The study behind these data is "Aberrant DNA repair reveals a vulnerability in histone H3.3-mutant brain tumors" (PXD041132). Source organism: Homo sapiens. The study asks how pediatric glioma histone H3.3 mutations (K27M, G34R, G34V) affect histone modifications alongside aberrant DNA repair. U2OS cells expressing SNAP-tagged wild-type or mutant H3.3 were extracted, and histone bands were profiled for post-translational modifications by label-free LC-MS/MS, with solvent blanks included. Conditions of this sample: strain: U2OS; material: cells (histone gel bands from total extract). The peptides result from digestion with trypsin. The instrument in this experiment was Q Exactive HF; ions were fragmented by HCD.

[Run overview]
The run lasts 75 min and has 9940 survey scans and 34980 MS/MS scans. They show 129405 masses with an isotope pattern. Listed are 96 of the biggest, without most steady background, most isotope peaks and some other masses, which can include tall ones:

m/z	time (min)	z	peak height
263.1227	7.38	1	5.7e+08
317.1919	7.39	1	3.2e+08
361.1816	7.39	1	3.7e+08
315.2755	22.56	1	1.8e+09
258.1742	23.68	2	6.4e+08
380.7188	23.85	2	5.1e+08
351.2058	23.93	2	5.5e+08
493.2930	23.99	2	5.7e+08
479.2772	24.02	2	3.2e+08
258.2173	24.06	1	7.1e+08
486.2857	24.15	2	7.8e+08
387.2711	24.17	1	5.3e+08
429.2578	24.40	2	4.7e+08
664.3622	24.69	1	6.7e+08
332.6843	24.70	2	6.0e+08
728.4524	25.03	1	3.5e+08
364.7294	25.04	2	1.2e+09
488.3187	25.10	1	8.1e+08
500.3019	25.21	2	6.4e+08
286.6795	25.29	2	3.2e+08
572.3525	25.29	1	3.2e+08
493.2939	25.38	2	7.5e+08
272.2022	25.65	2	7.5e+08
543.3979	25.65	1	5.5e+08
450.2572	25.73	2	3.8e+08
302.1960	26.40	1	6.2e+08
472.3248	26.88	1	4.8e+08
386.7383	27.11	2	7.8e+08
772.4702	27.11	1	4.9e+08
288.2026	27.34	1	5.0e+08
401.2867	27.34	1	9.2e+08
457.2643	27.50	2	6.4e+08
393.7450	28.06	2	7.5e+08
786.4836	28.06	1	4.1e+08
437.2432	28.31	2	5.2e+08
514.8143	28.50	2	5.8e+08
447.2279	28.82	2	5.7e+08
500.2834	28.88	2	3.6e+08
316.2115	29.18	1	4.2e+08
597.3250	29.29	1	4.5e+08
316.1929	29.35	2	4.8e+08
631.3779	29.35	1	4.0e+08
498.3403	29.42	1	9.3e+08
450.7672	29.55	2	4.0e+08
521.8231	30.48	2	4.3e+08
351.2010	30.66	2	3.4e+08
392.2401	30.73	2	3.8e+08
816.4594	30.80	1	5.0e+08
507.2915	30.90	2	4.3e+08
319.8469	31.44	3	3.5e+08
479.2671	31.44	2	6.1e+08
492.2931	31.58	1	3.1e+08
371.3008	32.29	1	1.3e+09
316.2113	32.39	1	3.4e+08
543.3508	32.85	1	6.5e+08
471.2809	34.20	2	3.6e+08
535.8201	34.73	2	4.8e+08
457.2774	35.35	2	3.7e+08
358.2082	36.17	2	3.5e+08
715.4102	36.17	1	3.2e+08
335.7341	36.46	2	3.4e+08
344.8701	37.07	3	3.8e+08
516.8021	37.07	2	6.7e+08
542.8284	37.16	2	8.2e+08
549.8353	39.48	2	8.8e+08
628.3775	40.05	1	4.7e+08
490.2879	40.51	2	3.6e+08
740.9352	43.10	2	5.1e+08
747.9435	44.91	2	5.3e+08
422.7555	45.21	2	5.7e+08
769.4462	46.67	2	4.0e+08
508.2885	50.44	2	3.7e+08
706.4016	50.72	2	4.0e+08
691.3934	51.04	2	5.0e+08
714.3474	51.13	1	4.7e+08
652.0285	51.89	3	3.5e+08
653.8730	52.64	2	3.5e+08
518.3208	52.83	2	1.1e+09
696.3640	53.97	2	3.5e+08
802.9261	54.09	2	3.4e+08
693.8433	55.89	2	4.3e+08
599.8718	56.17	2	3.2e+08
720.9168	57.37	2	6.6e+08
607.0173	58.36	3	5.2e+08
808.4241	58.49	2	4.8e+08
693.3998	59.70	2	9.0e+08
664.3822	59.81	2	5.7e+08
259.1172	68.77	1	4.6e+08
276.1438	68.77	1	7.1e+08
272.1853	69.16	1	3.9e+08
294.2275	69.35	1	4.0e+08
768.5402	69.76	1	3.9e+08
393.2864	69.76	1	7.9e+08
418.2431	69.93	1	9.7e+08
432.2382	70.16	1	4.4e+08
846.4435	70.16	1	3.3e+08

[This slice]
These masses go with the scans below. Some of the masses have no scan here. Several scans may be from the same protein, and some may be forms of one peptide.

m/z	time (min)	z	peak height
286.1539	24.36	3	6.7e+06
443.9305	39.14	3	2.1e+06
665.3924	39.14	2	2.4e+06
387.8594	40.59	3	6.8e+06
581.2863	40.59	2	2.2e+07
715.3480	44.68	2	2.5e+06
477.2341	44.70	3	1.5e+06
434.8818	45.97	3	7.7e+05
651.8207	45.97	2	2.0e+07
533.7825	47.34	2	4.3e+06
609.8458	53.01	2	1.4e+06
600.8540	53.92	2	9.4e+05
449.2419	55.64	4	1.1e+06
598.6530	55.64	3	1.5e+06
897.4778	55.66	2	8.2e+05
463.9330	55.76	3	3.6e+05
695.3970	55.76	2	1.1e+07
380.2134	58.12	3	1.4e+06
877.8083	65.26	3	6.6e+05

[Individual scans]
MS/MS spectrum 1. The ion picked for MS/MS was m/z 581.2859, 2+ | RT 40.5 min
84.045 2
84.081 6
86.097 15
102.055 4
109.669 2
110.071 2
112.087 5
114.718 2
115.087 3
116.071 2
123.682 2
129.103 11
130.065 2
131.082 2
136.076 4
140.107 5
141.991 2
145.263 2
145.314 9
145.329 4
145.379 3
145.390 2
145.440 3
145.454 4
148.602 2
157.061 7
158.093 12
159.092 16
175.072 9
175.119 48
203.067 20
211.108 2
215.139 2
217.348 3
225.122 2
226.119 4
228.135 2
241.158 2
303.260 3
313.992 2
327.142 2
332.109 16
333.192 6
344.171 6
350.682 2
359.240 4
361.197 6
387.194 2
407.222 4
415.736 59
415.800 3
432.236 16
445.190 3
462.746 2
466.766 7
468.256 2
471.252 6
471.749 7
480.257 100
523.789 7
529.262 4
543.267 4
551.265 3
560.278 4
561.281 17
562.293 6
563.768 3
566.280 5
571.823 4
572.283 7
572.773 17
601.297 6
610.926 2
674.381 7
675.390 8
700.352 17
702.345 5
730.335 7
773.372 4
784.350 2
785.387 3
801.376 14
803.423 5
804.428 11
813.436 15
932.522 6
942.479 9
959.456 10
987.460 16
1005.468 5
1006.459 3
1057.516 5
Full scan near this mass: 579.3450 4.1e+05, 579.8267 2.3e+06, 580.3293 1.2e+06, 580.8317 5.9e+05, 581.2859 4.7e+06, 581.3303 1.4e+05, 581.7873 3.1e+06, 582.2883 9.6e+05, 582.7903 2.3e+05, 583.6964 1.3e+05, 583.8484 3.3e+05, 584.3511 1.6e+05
What it could be: {"SDELREAWR": "high"}
Assigned peaks:
175.119	y1
361.197	y2
432.236	y3
561.281	y4
415.736	y6++
480.257	y7++
203.067	b2
332.109	b3
445.190	b4
601.297	b5
730.335	b6
801.376	b7
987.460	b8
158.093	y1-NH3
344.171	y2-NH3
543.267	y4-H2O
700.352	y5-NH3
350.682	y5-NH3++
813.436	y6-NH3
407.222	y6-NH3++
942.479	y7-NH3
471.252	y7-H2O++
1057.516	y8-NH3
529.262	y8-NH3++
784.350	b7-NH3
175.072	a2
702.345	a6
959.456	a8
572.283	p-H2O++
572.773	p-NH3++
84.045	immonium E-H2O
86.097	immonium L/I
102.055	immonium E
112.087	immonium R-NH3
159.092	immonium W

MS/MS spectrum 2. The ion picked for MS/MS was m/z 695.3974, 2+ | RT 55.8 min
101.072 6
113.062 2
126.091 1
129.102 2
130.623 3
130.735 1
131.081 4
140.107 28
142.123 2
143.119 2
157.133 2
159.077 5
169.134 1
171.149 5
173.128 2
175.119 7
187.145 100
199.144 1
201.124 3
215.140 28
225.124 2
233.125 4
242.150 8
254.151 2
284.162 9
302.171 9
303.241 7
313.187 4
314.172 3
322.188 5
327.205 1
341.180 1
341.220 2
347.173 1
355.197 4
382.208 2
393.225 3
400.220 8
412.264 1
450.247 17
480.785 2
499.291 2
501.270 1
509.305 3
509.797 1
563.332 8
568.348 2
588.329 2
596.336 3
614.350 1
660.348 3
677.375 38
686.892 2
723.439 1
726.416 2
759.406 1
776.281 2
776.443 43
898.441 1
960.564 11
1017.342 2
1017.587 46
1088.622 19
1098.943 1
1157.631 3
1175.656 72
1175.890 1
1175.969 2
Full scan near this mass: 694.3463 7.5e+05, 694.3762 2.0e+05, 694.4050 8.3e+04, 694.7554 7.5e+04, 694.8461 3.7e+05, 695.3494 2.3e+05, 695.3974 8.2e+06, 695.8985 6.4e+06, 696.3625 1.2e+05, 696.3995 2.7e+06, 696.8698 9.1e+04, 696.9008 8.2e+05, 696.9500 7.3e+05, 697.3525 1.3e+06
What it could be: {"TISAGK(prop)VNLGAFR": "fairly high"}
Assigned peaks:
175.119	y1
322.188	y2
393.225	y3
450.247	y4
563.332	y5
677.375	y6
776.443	y7
960.564	y8
480.785	y8++
1017.587	y9
1088.622	y10
1175.656	y11
588.329	y11++
215.140	b2
302.171	b3
614.350	b6
499.291	b10++
660.348	y6-NH3
284.162	b3-H2O
355.197	b4-H2O
596.336	b6-H2O
187.145	a2
131.081	int(SA-CO)
159.077	int(SA)
173.128	int(IS-CO)
201.124	int(IS)
242.150	int(GK(prop))
313.187	int(AGK(prop))
327.205	int(VNL)
341.220	int(GK(prop)V)
400.220	int(SAGK(prop))

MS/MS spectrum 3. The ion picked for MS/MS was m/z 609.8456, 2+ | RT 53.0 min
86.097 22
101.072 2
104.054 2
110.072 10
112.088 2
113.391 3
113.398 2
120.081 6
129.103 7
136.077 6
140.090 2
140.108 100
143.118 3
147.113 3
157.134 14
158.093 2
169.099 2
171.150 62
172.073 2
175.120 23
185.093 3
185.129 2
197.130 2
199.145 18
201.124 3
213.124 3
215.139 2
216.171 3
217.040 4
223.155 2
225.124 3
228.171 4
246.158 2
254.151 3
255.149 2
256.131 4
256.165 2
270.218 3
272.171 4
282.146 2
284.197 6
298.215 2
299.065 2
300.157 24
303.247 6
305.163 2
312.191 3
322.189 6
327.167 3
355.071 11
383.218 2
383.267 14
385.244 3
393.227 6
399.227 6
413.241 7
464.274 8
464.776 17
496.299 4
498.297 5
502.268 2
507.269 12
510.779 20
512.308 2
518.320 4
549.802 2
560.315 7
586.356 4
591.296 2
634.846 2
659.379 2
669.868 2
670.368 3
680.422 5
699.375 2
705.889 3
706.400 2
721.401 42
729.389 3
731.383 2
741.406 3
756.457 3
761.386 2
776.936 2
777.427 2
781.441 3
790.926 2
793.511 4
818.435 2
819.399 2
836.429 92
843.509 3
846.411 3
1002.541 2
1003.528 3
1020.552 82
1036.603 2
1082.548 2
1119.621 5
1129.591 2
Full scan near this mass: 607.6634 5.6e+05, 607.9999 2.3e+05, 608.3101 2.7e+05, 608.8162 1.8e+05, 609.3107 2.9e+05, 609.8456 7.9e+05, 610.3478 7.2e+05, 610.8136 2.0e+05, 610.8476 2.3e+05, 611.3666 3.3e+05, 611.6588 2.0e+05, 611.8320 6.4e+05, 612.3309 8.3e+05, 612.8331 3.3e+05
What it could be: {"VVK(prop)DITNAFR": "fairly high"}
Assigned peaks:
175.120	y1
322.189	y2
393.227	y3
507.269	y4
721.401	y6
836.429	y7
1020.552	y8
510.779	y8++
1119.621	y9
560.315	y9++
199.145	b2
383.267	b3
498.297	b4
158.093	y1-NH3
305.163	y2-NH3
591.296	y5-NH3
819.399	y7-NH3
1002.541	y8-H2O
1003.528	y8-NH3
502.268	y8-NH3++
171.150	a2
197.130	int(IT-H2O)
215.139	int(IT)
284.197	int(VK(prop))
300.157	int(K(prop)D)
399.227	int(VK(prop)D)
413.241	int(K(prop)DI)
512.308	int(VK(prop)DI)
86.097	immonium L/I
112.088	immonium R-NH3
120.081	immonium F

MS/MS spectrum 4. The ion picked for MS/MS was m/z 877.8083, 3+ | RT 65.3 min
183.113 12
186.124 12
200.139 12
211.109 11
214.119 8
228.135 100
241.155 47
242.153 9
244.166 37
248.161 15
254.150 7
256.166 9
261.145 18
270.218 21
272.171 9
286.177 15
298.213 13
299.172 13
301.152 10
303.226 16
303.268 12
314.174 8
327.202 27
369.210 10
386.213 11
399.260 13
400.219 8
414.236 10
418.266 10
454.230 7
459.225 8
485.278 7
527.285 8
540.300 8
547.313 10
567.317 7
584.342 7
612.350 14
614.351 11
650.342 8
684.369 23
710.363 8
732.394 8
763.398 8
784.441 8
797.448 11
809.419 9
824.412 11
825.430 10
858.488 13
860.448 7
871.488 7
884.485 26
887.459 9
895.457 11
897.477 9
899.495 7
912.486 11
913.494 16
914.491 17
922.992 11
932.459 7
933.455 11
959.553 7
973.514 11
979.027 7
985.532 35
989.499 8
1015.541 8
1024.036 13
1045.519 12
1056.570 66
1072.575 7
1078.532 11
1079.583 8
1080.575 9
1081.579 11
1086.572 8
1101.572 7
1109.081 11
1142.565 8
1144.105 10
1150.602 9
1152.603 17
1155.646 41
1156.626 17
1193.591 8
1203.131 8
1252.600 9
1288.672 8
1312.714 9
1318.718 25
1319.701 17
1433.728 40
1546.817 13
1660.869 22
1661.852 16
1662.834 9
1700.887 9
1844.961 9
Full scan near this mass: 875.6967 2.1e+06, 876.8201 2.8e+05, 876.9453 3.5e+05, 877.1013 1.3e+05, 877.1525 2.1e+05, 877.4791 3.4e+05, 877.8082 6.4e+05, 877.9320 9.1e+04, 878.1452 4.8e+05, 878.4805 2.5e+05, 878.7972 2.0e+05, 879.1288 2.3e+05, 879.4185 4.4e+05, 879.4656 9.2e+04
What it could be: {"INVSGLTTK(prop)NLDYVATSIHEAVTK selected as M+1": "fairly high"}
Assigned peaks:
248.161	y2
418.266	y4
547.313	y5
684.369	y6
797.448	y7
884.485	y8
985.532	y9
1056.570	y10
1155.646	y11
1318.718	y12
1433.728	y13
1546.817	y14
1660.869	y15
1844.961	y16
922.992	y16++
973.514	y17++
1024.036	y18++
1080.575	y19++
1109.081	y20++
1152.603	y21++
228.135	b2
327.202	b3
414.236	b4
584.342	b6
1312.714	b12
914.491	y16-NH3++
1015.541	y18-NH3++
1144.105	y21-NH3++
211.109	b2-NH3
454.230	b5-NH3
567.317	b6-NH3
200.139	a2
186.124	int(NV-CO)
214.119	int(NV)
286.177	int(TK(prop))
299.172	int(K(prop)N)
301.152	int(NVS)
400.219	int(TK(prop)N)
527.285	int(K(prop)NLD)

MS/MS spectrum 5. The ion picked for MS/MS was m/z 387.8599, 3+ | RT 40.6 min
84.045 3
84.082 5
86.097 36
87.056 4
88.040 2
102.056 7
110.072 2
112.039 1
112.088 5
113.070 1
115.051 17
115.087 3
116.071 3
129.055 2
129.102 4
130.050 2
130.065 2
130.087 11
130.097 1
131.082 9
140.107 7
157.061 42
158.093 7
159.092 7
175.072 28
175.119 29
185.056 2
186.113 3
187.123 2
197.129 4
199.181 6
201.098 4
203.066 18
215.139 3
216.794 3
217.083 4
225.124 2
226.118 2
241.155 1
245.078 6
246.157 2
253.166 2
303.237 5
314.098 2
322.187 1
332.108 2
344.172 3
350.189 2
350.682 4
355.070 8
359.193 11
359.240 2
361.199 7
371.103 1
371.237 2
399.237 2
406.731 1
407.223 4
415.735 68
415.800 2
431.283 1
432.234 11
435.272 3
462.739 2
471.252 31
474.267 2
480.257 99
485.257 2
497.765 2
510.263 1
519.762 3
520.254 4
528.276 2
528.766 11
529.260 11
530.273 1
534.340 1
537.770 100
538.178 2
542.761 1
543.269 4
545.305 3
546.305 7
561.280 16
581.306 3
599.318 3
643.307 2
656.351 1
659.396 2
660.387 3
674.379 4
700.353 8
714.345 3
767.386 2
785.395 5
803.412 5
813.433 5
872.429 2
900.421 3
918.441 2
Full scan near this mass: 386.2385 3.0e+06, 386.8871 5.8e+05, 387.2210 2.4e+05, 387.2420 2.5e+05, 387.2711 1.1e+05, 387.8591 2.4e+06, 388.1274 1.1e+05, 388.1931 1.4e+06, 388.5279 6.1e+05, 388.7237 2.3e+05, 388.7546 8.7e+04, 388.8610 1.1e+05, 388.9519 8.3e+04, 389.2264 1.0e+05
The same neutral mass as scan 1, in a different charge state and at about the same time. Shared peaks include scan 1's b2, b3, y1, y2, y3, y4, y6++ and y7++.
What it could be: {"SDELREAWR": "high"}
Assigned peaks:
175.119	y1
361.199	y2
432.234	y3
561.280	y4
359.193	y5++
415.735	y6++
480.257	y7++
537.770	y8++
203.066	b2
332.108	b3
158.093	y1-NH3
344.172	y2-NH3
543.269	y4-H2O
700.353	y5-NH3
350.189	y5-H2O++
350.682	y5-NH3++
813.433	y6-NH3
406.731	y6-H2O++
407.223	y6-NH3++
471.252	y7-H2O++
528.766	y8-H2O++
529.260	y8-NH3++
185.056	b2-H2O
314.098	b3-H2O
175.072	a2
217.083	int(DE-CO)
245.078	int(DE)
399.237	int(ELR)
528.276	int(ELRE)
84.045	immonium E-H2O
86.097	immonium L/I
88.040	immonium D
102.056	immonium E
112.088	immonium R-NH3
159.092	immonium W

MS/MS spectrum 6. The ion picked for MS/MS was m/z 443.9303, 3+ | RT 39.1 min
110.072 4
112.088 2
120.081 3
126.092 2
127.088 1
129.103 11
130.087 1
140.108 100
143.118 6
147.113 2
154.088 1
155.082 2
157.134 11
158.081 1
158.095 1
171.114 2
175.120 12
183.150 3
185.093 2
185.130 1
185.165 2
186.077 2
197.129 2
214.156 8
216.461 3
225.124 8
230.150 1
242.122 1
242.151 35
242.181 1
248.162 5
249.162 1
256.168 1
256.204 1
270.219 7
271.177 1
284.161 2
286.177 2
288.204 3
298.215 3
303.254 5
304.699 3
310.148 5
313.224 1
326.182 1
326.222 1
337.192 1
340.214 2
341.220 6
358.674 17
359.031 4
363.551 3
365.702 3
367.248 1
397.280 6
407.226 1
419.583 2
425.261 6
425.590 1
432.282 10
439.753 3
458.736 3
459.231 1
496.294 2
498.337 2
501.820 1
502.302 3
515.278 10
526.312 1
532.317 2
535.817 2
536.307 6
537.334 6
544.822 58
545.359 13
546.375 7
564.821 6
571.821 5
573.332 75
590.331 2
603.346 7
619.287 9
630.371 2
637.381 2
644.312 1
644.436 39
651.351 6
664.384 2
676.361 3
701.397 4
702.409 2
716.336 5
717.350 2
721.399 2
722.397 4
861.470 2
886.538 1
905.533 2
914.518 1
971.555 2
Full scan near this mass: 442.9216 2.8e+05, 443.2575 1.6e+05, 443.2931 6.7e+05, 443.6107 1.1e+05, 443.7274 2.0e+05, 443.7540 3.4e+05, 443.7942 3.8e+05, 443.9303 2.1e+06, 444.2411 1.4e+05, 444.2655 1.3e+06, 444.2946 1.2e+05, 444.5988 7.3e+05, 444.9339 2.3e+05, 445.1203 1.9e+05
What it could be: {"K(prop)GPIRAPEHLR": "fairly high"}
Assigned peaks:
175.120	y1
288.204	y2
425.261	y3
326.182	y5++
722.397	y6
439.753	y7++
496.294	y8++
544.822	y9++
363.551	y9+++
573.332	y10++
242.151	b2
304.699	b5++
340.214	b6++
158.095	y1-NH3
271.177	y2-NH3
861.470	y7-NH3
535.817	y9-H2O++
536.307	y9-NH3++
564.821	y10-NH3++
225.124	b2-NH3
157.134	a1
214.156	a2
127.088	int(GP-CO)
155.082	int(GP)
367.248	int(PIR)
664.384	int(PIRAPE)
110.072	immonium H
112.088	immonium R-NH3

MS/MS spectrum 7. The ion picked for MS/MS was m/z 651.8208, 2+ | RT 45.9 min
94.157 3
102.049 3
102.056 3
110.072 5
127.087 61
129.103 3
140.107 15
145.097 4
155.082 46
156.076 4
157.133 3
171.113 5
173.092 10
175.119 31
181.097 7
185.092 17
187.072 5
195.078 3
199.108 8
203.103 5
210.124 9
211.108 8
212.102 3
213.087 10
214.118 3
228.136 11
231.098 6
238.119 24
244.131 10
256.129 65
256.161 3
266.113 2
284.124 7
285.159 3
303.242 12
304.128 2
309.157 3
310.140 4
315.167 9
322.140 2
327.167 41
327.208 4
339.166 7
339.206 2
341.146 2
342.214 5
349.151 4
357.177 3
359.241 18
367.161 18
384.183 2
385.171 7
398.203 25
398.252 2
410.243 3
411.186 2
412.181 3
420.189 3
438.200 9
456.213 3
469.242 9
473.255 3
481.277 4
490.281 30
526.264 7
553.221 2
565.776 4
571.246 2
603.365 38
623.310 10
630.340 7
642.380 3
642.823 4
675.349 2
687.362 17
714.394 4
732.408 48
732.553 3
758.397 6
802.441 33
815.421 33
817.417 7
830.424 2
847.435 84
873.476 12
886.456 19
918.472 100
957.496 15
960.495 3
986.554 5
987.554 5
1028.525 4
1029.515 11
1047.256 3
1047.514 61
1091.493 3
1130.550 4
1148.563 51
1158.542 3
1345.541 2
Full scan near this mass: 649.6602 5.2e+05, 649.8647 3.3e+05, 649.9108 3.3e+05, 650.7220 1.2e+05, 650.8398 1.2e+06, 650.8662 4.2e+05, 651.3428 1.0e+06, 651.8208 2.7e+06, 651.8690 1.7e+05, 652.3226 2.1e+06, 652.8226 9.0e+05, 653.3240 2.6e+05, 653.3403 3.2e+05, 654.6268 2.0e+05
What it could be: {"GPTEADELMK(prop)R": "fairly high"}
Assigned peaks:
175.119	y1
359.241	y2
490.281	y3
603.365	y4
732.408	y5
847.435	y6
918.472	y7
1047.514	y8
1148.563	y9
623.310	y10++
155.082	b2
256.129	b3
385.171	b4
456.213	b5
342.214	y2-NH3
473.255	y3-NH3
714.394	y5-H2O
1130.550	y9-H2O
565.776	y9-H2O++
238.119	b3-H2O
367.161	b4-H2O
438.200	b5-H2O
553.221	b6-H2O
127.087	a2
228.136	a3
357.177	a4
642.823	p-H2O++
171.113	int(PT-CO)
181.097	int(PT-H2O)
187.072	int(AD)
199.108	int(PT)
203.103	int(TE-CO)
213.087	int(TE-H2O)
231.098	int(TE)
102.056	immonium E

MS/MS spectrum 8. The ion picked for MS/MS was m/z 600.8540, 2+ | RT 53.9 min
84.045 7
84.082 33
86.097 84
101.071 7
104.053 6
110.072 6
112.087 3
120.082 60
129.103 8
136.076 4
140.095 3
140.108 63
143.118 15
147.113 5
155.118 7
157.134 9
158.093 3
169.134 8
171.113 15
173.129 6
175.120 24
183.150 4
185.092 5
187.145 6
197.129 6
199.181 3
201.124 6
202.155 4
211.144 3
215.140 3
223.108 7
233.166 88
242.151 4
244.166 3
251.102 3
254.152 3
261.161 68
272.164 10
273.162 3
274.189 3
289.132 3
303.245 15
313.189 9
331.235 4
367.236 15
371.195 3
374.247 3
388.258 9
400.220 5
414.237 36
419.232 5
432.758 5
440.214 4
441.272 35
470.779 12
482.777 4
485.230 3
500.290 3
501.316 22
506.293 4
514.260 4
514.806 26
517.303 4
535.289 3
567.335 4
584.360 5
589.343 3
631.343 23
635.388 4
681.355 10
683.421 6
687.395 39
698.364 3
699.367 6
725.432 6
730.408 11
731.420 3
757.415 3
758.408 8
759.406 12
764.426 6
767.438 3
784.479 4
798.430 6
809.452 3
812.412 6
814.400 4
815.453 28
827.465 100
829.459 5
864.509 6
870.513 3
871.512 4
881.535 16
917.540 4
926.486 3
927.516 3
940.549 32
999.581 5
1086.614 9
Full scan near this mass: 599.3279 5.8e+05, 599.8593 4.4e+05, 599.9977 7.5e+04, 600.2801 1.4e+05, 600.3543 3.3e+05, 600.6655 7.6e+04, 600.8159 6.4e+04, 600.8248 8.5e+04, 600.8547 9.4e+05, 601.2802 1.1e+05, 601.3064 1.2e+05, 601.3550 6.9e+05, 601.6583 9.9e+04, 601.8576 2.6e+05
What it could be: {"FILPVNEGK(prop)K": "fairly high"}
Assigned peaks:
147.113	y1
331.235	y2
388.258	y3
517.303	y4
631.343	y5
730.408	y6
827.465	y7
414.237	y7++
940.549	y8
470.779	y8++
261.161	b2
374.247	b3
129.103	y1-H2O
809.452	y7-H2O
233.166	a2
169.134	int(PV-CO)
183.150	int(LP-CO)
197.129	int(PV)
211.144	int(LP)
242.151	int(GK(prop))
371.195	int(EGK(prop))
440.214	int(PVNE)
681.355	int(PVNEGK(prop))
84.045	immonium E-H2O
84.082	immonium K-NH3
86.097	immonium L/I
120.082	immonium F

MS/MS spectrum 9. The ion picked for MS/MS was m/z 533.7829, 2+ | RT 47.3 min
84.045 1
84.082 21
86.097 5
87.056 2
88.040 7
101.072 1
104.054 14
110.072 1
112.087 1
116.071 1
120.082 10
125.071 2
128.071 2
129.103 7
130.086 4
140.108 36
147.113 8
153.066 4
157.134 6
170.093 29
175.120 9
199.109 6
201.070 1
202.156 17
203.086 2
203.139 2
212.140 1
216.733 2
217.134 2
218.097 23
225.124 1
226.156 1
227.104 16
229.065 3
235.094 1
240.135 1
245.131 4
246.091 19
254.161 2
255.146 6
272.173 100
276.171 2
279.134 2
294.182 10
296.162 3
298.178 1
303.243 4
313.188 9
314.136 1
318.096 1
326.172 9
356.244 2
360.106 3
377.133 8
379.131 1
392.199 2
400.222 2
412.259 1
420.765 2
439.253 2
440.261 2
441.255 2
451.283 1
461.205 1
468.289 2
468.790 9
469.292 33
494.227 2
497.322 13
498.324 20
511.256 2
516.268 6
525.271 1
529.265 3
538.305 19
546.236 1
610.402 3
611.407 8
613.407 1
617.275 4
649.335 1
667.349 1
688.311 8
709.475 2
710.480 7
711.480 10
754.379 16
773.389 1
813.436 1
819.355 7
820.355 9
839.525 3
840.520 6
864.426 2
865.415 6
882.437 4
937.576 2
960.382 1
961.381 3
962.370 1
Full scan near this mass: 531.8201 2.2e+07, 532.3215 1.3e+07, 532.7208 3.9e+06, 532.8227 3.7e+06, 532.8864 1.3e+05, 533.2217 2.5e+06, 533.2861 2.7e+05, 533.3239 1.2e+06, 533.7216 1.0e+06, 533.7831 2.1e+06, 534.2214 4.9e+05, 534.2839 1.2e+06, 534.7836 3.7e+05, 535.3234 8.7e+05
What it could be: {"K(prop)QSEPFFK": "fairly high"}
Assigned peaks:
147.113	y1
294.182	y2
441.255	y3
538.305	y4
667.349	y5
754.379	y6
882.437	y7
313.188	b2
400.222	b3
529.265	b4
773.389	b6
129.103	y1-H2O
130.086	y1-NH3
276.171	y2-H2O
649.335	y5-H2O
864.426	y7-H2O
865.415	y7-NH3
296.162	b2-NH3
511.256	b4-H2O
157.134	a1
525.271	p-NH3++
84.045	immonium E-H2O
84.082	immonium K-NH3
101.072	immonium Q
120.082	immonium F

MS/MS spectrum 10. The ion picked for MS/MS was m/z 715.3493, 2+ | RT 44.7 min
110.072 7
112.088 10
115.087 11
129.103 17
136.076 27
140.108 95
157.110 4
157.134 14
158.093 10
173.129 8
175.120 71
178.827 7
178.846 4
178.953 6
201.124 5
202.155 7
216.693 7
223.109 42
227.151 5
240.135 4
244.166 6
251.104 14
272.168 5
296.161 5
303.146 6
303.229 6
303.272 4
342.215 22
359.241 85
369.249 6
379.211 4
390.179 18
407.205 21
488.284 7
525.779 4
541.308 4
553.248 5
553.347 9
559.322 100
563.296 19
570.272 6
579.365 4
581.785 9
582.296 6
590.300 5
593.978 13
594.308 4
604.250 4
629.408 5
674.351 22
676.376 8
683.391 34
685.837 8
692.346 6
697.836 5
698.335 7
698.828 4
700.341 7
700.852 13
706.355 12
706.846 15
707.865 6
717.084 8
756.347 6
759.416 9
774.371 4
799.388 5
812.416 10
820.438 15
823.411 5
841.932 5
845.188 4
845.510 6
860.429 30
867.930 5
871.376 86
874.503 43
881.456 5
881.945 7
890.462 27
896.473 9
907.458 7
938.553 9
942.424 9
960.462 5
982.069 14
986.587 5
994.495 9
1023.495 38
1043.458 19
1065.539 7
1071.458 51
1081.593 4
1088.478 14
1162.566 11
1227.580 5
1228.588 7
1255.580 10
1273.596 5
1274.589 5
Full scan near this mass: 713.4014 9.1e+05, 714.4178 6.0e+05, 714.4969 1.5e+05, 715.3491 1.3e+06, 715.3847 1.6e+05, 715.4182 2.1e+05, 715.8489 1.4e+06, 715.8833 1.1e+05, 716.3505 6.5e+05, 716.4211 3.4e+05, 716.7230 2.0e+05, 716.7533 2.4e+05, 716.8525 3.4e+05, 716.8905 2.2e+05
What it could be: {"SYRYWDAEK(prop)R": "fairly high"}
Assigned peaks:
175.120	y1
359.241	y2
488.284	y3
559.322	y4
674.351	y5
860.429	y6
1023.495	y7
590.300	y8++
251.104	b2
407.205	b3
570.272	b4
756.347	b5
871.376	b6
1071.458	b8
1255.580	b9
157.110	y1-H2O
158.093	y1-NH3
342.215	y2-NH3
541.308	y4-H2O
1162.566	y8-NH3
581.785	y8-NH3++
390.179	b3-NH3
553.248	b4-NH3
223.109	a2
379.211	a3
1043.458	a8
1227.580	a9
112.088	immonium R-NH3
136.076	immonium Y

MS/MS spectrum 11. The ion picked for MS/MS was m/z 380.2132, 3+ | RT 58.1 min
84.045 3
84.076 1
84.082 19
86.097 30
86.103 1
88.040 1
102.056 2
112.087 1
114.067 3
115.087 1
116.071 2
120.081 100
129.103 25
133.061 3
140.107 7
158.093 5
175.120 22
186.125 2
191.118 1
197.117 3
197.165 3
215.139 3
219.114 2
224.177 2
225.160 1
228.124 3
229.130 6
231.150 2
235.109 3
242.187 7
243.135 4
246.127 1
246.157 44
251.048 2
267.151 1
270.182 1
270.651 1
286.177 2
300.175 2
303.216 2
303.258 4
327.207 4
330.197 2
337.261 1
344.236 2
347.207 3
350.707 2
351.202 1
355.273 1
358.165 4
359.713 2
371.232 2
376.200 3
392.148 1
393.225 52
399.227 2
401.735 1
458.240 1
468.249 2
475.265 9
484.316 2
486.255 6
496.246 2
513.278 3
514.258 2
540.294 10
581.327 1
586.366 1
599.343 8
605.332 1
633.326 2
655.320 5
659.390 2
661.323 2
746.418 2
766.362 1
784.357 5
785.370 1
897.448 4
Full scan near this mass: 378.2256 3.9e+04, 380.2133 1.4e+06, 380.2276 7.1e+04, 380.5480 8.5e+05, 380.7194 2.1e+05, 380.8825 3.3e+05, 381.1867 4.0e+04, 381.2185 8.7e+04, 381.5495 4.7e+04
What it could be: {"LKLEDFFAR": "high"}
Assigned peaks:
175.120	y1
246.157	y2
393.225	y3
197.117	y3++
540.294	y4
270.651	y4++
655.320	y5
784.357	y6
897.448	y7
513.278	y8++
242.187	b2
355.273	b3
484.316	b4
599.343	b5
300.175	b5++
746.418	b6
158.093	y1-NH3
229.130	y2-NH3
376.200	y3-NH3
766.362	y6-H2O
224.177	b2-H2O
225.160	b2-NH3
337.261	b3-H2O
581.327	b5-H2O
191.118	int(FA-CO)
215.139	int(LE-CO)
219.114	int(FA)
243.135	int(LE)
358.165	int(LED)
371.232	int(KLE)
392.148	int(EDF)
486.255	int(KLED)
84.045	immonium E-H2O
84.082	immonium K-NH3
86.097	immonium L/I
88.040	immonium D
102.056	immonium E
112.087	immonium R-NH3
120.081	immonium F

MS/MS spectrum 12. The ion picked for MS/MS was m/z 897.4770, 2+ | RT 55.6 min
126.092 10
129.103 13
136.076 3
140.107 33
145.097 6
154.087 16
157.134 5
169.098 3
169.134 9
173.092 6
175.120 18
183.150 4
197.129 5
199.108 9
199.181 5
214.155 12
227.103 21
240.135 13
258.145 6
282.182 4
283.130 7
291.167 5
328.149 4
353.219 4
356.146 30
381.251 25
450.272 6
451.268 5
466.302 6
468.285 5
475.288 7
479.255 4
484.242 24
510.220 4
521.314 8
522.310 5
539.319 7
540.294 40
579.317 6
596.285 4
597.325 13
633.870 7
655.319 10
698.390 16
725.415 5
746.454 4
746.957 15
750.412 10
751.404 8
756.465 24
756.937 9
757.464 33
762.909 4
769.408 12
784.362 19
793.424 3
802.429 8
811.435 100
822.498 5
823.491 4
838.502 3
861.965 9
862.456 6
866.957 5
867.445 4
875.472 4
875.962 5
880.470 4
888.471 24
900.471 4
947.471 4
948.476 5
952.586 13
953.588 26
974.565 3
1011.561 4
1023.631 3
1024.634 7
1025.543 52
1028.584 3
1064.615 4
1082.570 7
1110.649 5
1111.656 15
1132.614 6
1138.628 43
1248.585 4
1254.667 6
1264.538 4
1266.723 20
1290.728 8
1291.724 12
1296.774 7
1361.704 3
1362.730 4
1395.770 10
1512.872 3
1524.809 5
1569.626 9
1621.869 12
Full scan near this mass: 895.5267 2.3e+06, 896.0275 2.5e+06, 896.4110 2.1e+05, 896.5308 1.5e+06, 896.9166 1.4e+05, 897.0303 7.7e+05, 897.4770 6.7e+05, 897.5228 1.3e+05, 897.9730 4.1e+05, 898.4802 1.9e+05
Compared with scan 11, this peptide measures about 655.32 Da heavier. Shared peaks include scan 11's y1, y4, y5 and y6. Shifted by that mass: that scan's b5 to 1254.667 (b11 here).
What it could be: {"ATPEEKLKLEDFFAR": "high"}
Assigned peaks:
175.120	y1
540.294	y4
655.319	y5
784.362	y6
1025.543	y8
1138.628	y9
1266.723	y10
633.870	y10++
1395.770	y11
698.390	y11++
1524.809	y12
762.909	y12++
1621.869	y13
811.435	y13++
861.965	y14++
173.092	b2
769.408	b7
1254.667	b11
802.429	y13-H2O++
510.220	b5-H2O
751.404	b7-H2O
880.470	b8-NH3
145.097	a2
888.471	p-H2O++
199.108	int(TP)
227.103	int(PE)
240.135	int(EK-H2O)
258.145	int(EK)
328.149	int(TPE)
356.146	int(PEE)
484.242	int(PEEK)
597.325	int(PEEKL)

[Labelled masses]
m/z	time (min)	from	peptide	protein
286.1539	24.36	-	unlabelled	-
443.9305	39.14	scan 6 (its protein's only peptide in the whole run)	K(prop)GPIRAPEHLR	RNF113A (rests on one peptide)
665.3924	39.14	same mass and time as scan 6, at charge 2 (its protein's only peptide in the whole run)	K(prop)GPIRAPEHLR	RNF113A (rests on one peptide)
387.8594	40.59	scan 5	SDELREAWR	G6PD
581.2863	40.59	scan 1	SDELREAWR	G6PD
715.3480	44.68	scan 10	SYRYWDAEK(prop)R	GOT1
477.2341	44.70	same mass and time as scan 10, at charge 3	SYRYWDAEK(prop)R	GOT1
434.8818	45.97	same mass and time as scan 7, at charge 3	GPTEADELMK(prop)R	G6PD
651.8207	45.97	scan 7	GPTEADELMK(prop)R	G6PD
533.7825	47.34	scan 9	K(prop)QSEPFFK	G6PD
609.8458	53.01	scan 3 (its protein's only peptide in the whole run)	VVK(prop)DITNAFR	PTAR1 (rests on one peptide)
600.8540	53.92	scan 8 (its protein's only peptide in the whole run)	FILPVNEGK(prop)K	SBDS (rests on one peptide)
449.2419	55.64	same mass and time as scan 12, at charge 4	ATPEEKLKLEDFFAR	G6PD
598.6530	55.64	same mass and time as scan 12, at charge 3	ATPEEKLKLEDFFAR	G6PD
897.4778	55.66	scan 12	ATPEEKLKLEDFFAR	G6PD
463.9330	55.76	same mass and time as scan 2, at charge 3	TISAGK(prop)VNLGAFR	COPS5
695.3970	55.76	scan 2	TISAGK(prop)VNLGAFR	COPS5
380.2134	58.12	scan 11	LKLEDFFAR	G6PD
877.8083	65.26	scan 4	INVSGLTTK(prop)NLDYVATSIHEAVTK selected as M+1	GOT1

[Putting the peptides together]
- Scans 1, 5, 7, 9, 11 and 12: 5 peptides of Glucose-6-phosphate 1-dehydrogenase (G6PD, P11413). These scans cover residues 82-104, 455-463 and 488-498 of its 515 residues.
- Scans 4 and 10: 2 peptides of Aspartate aminotransferase, cytoplasmic (GOT1, P17174). These scans cover residues 158-167 and 388-411 of its 413 residues.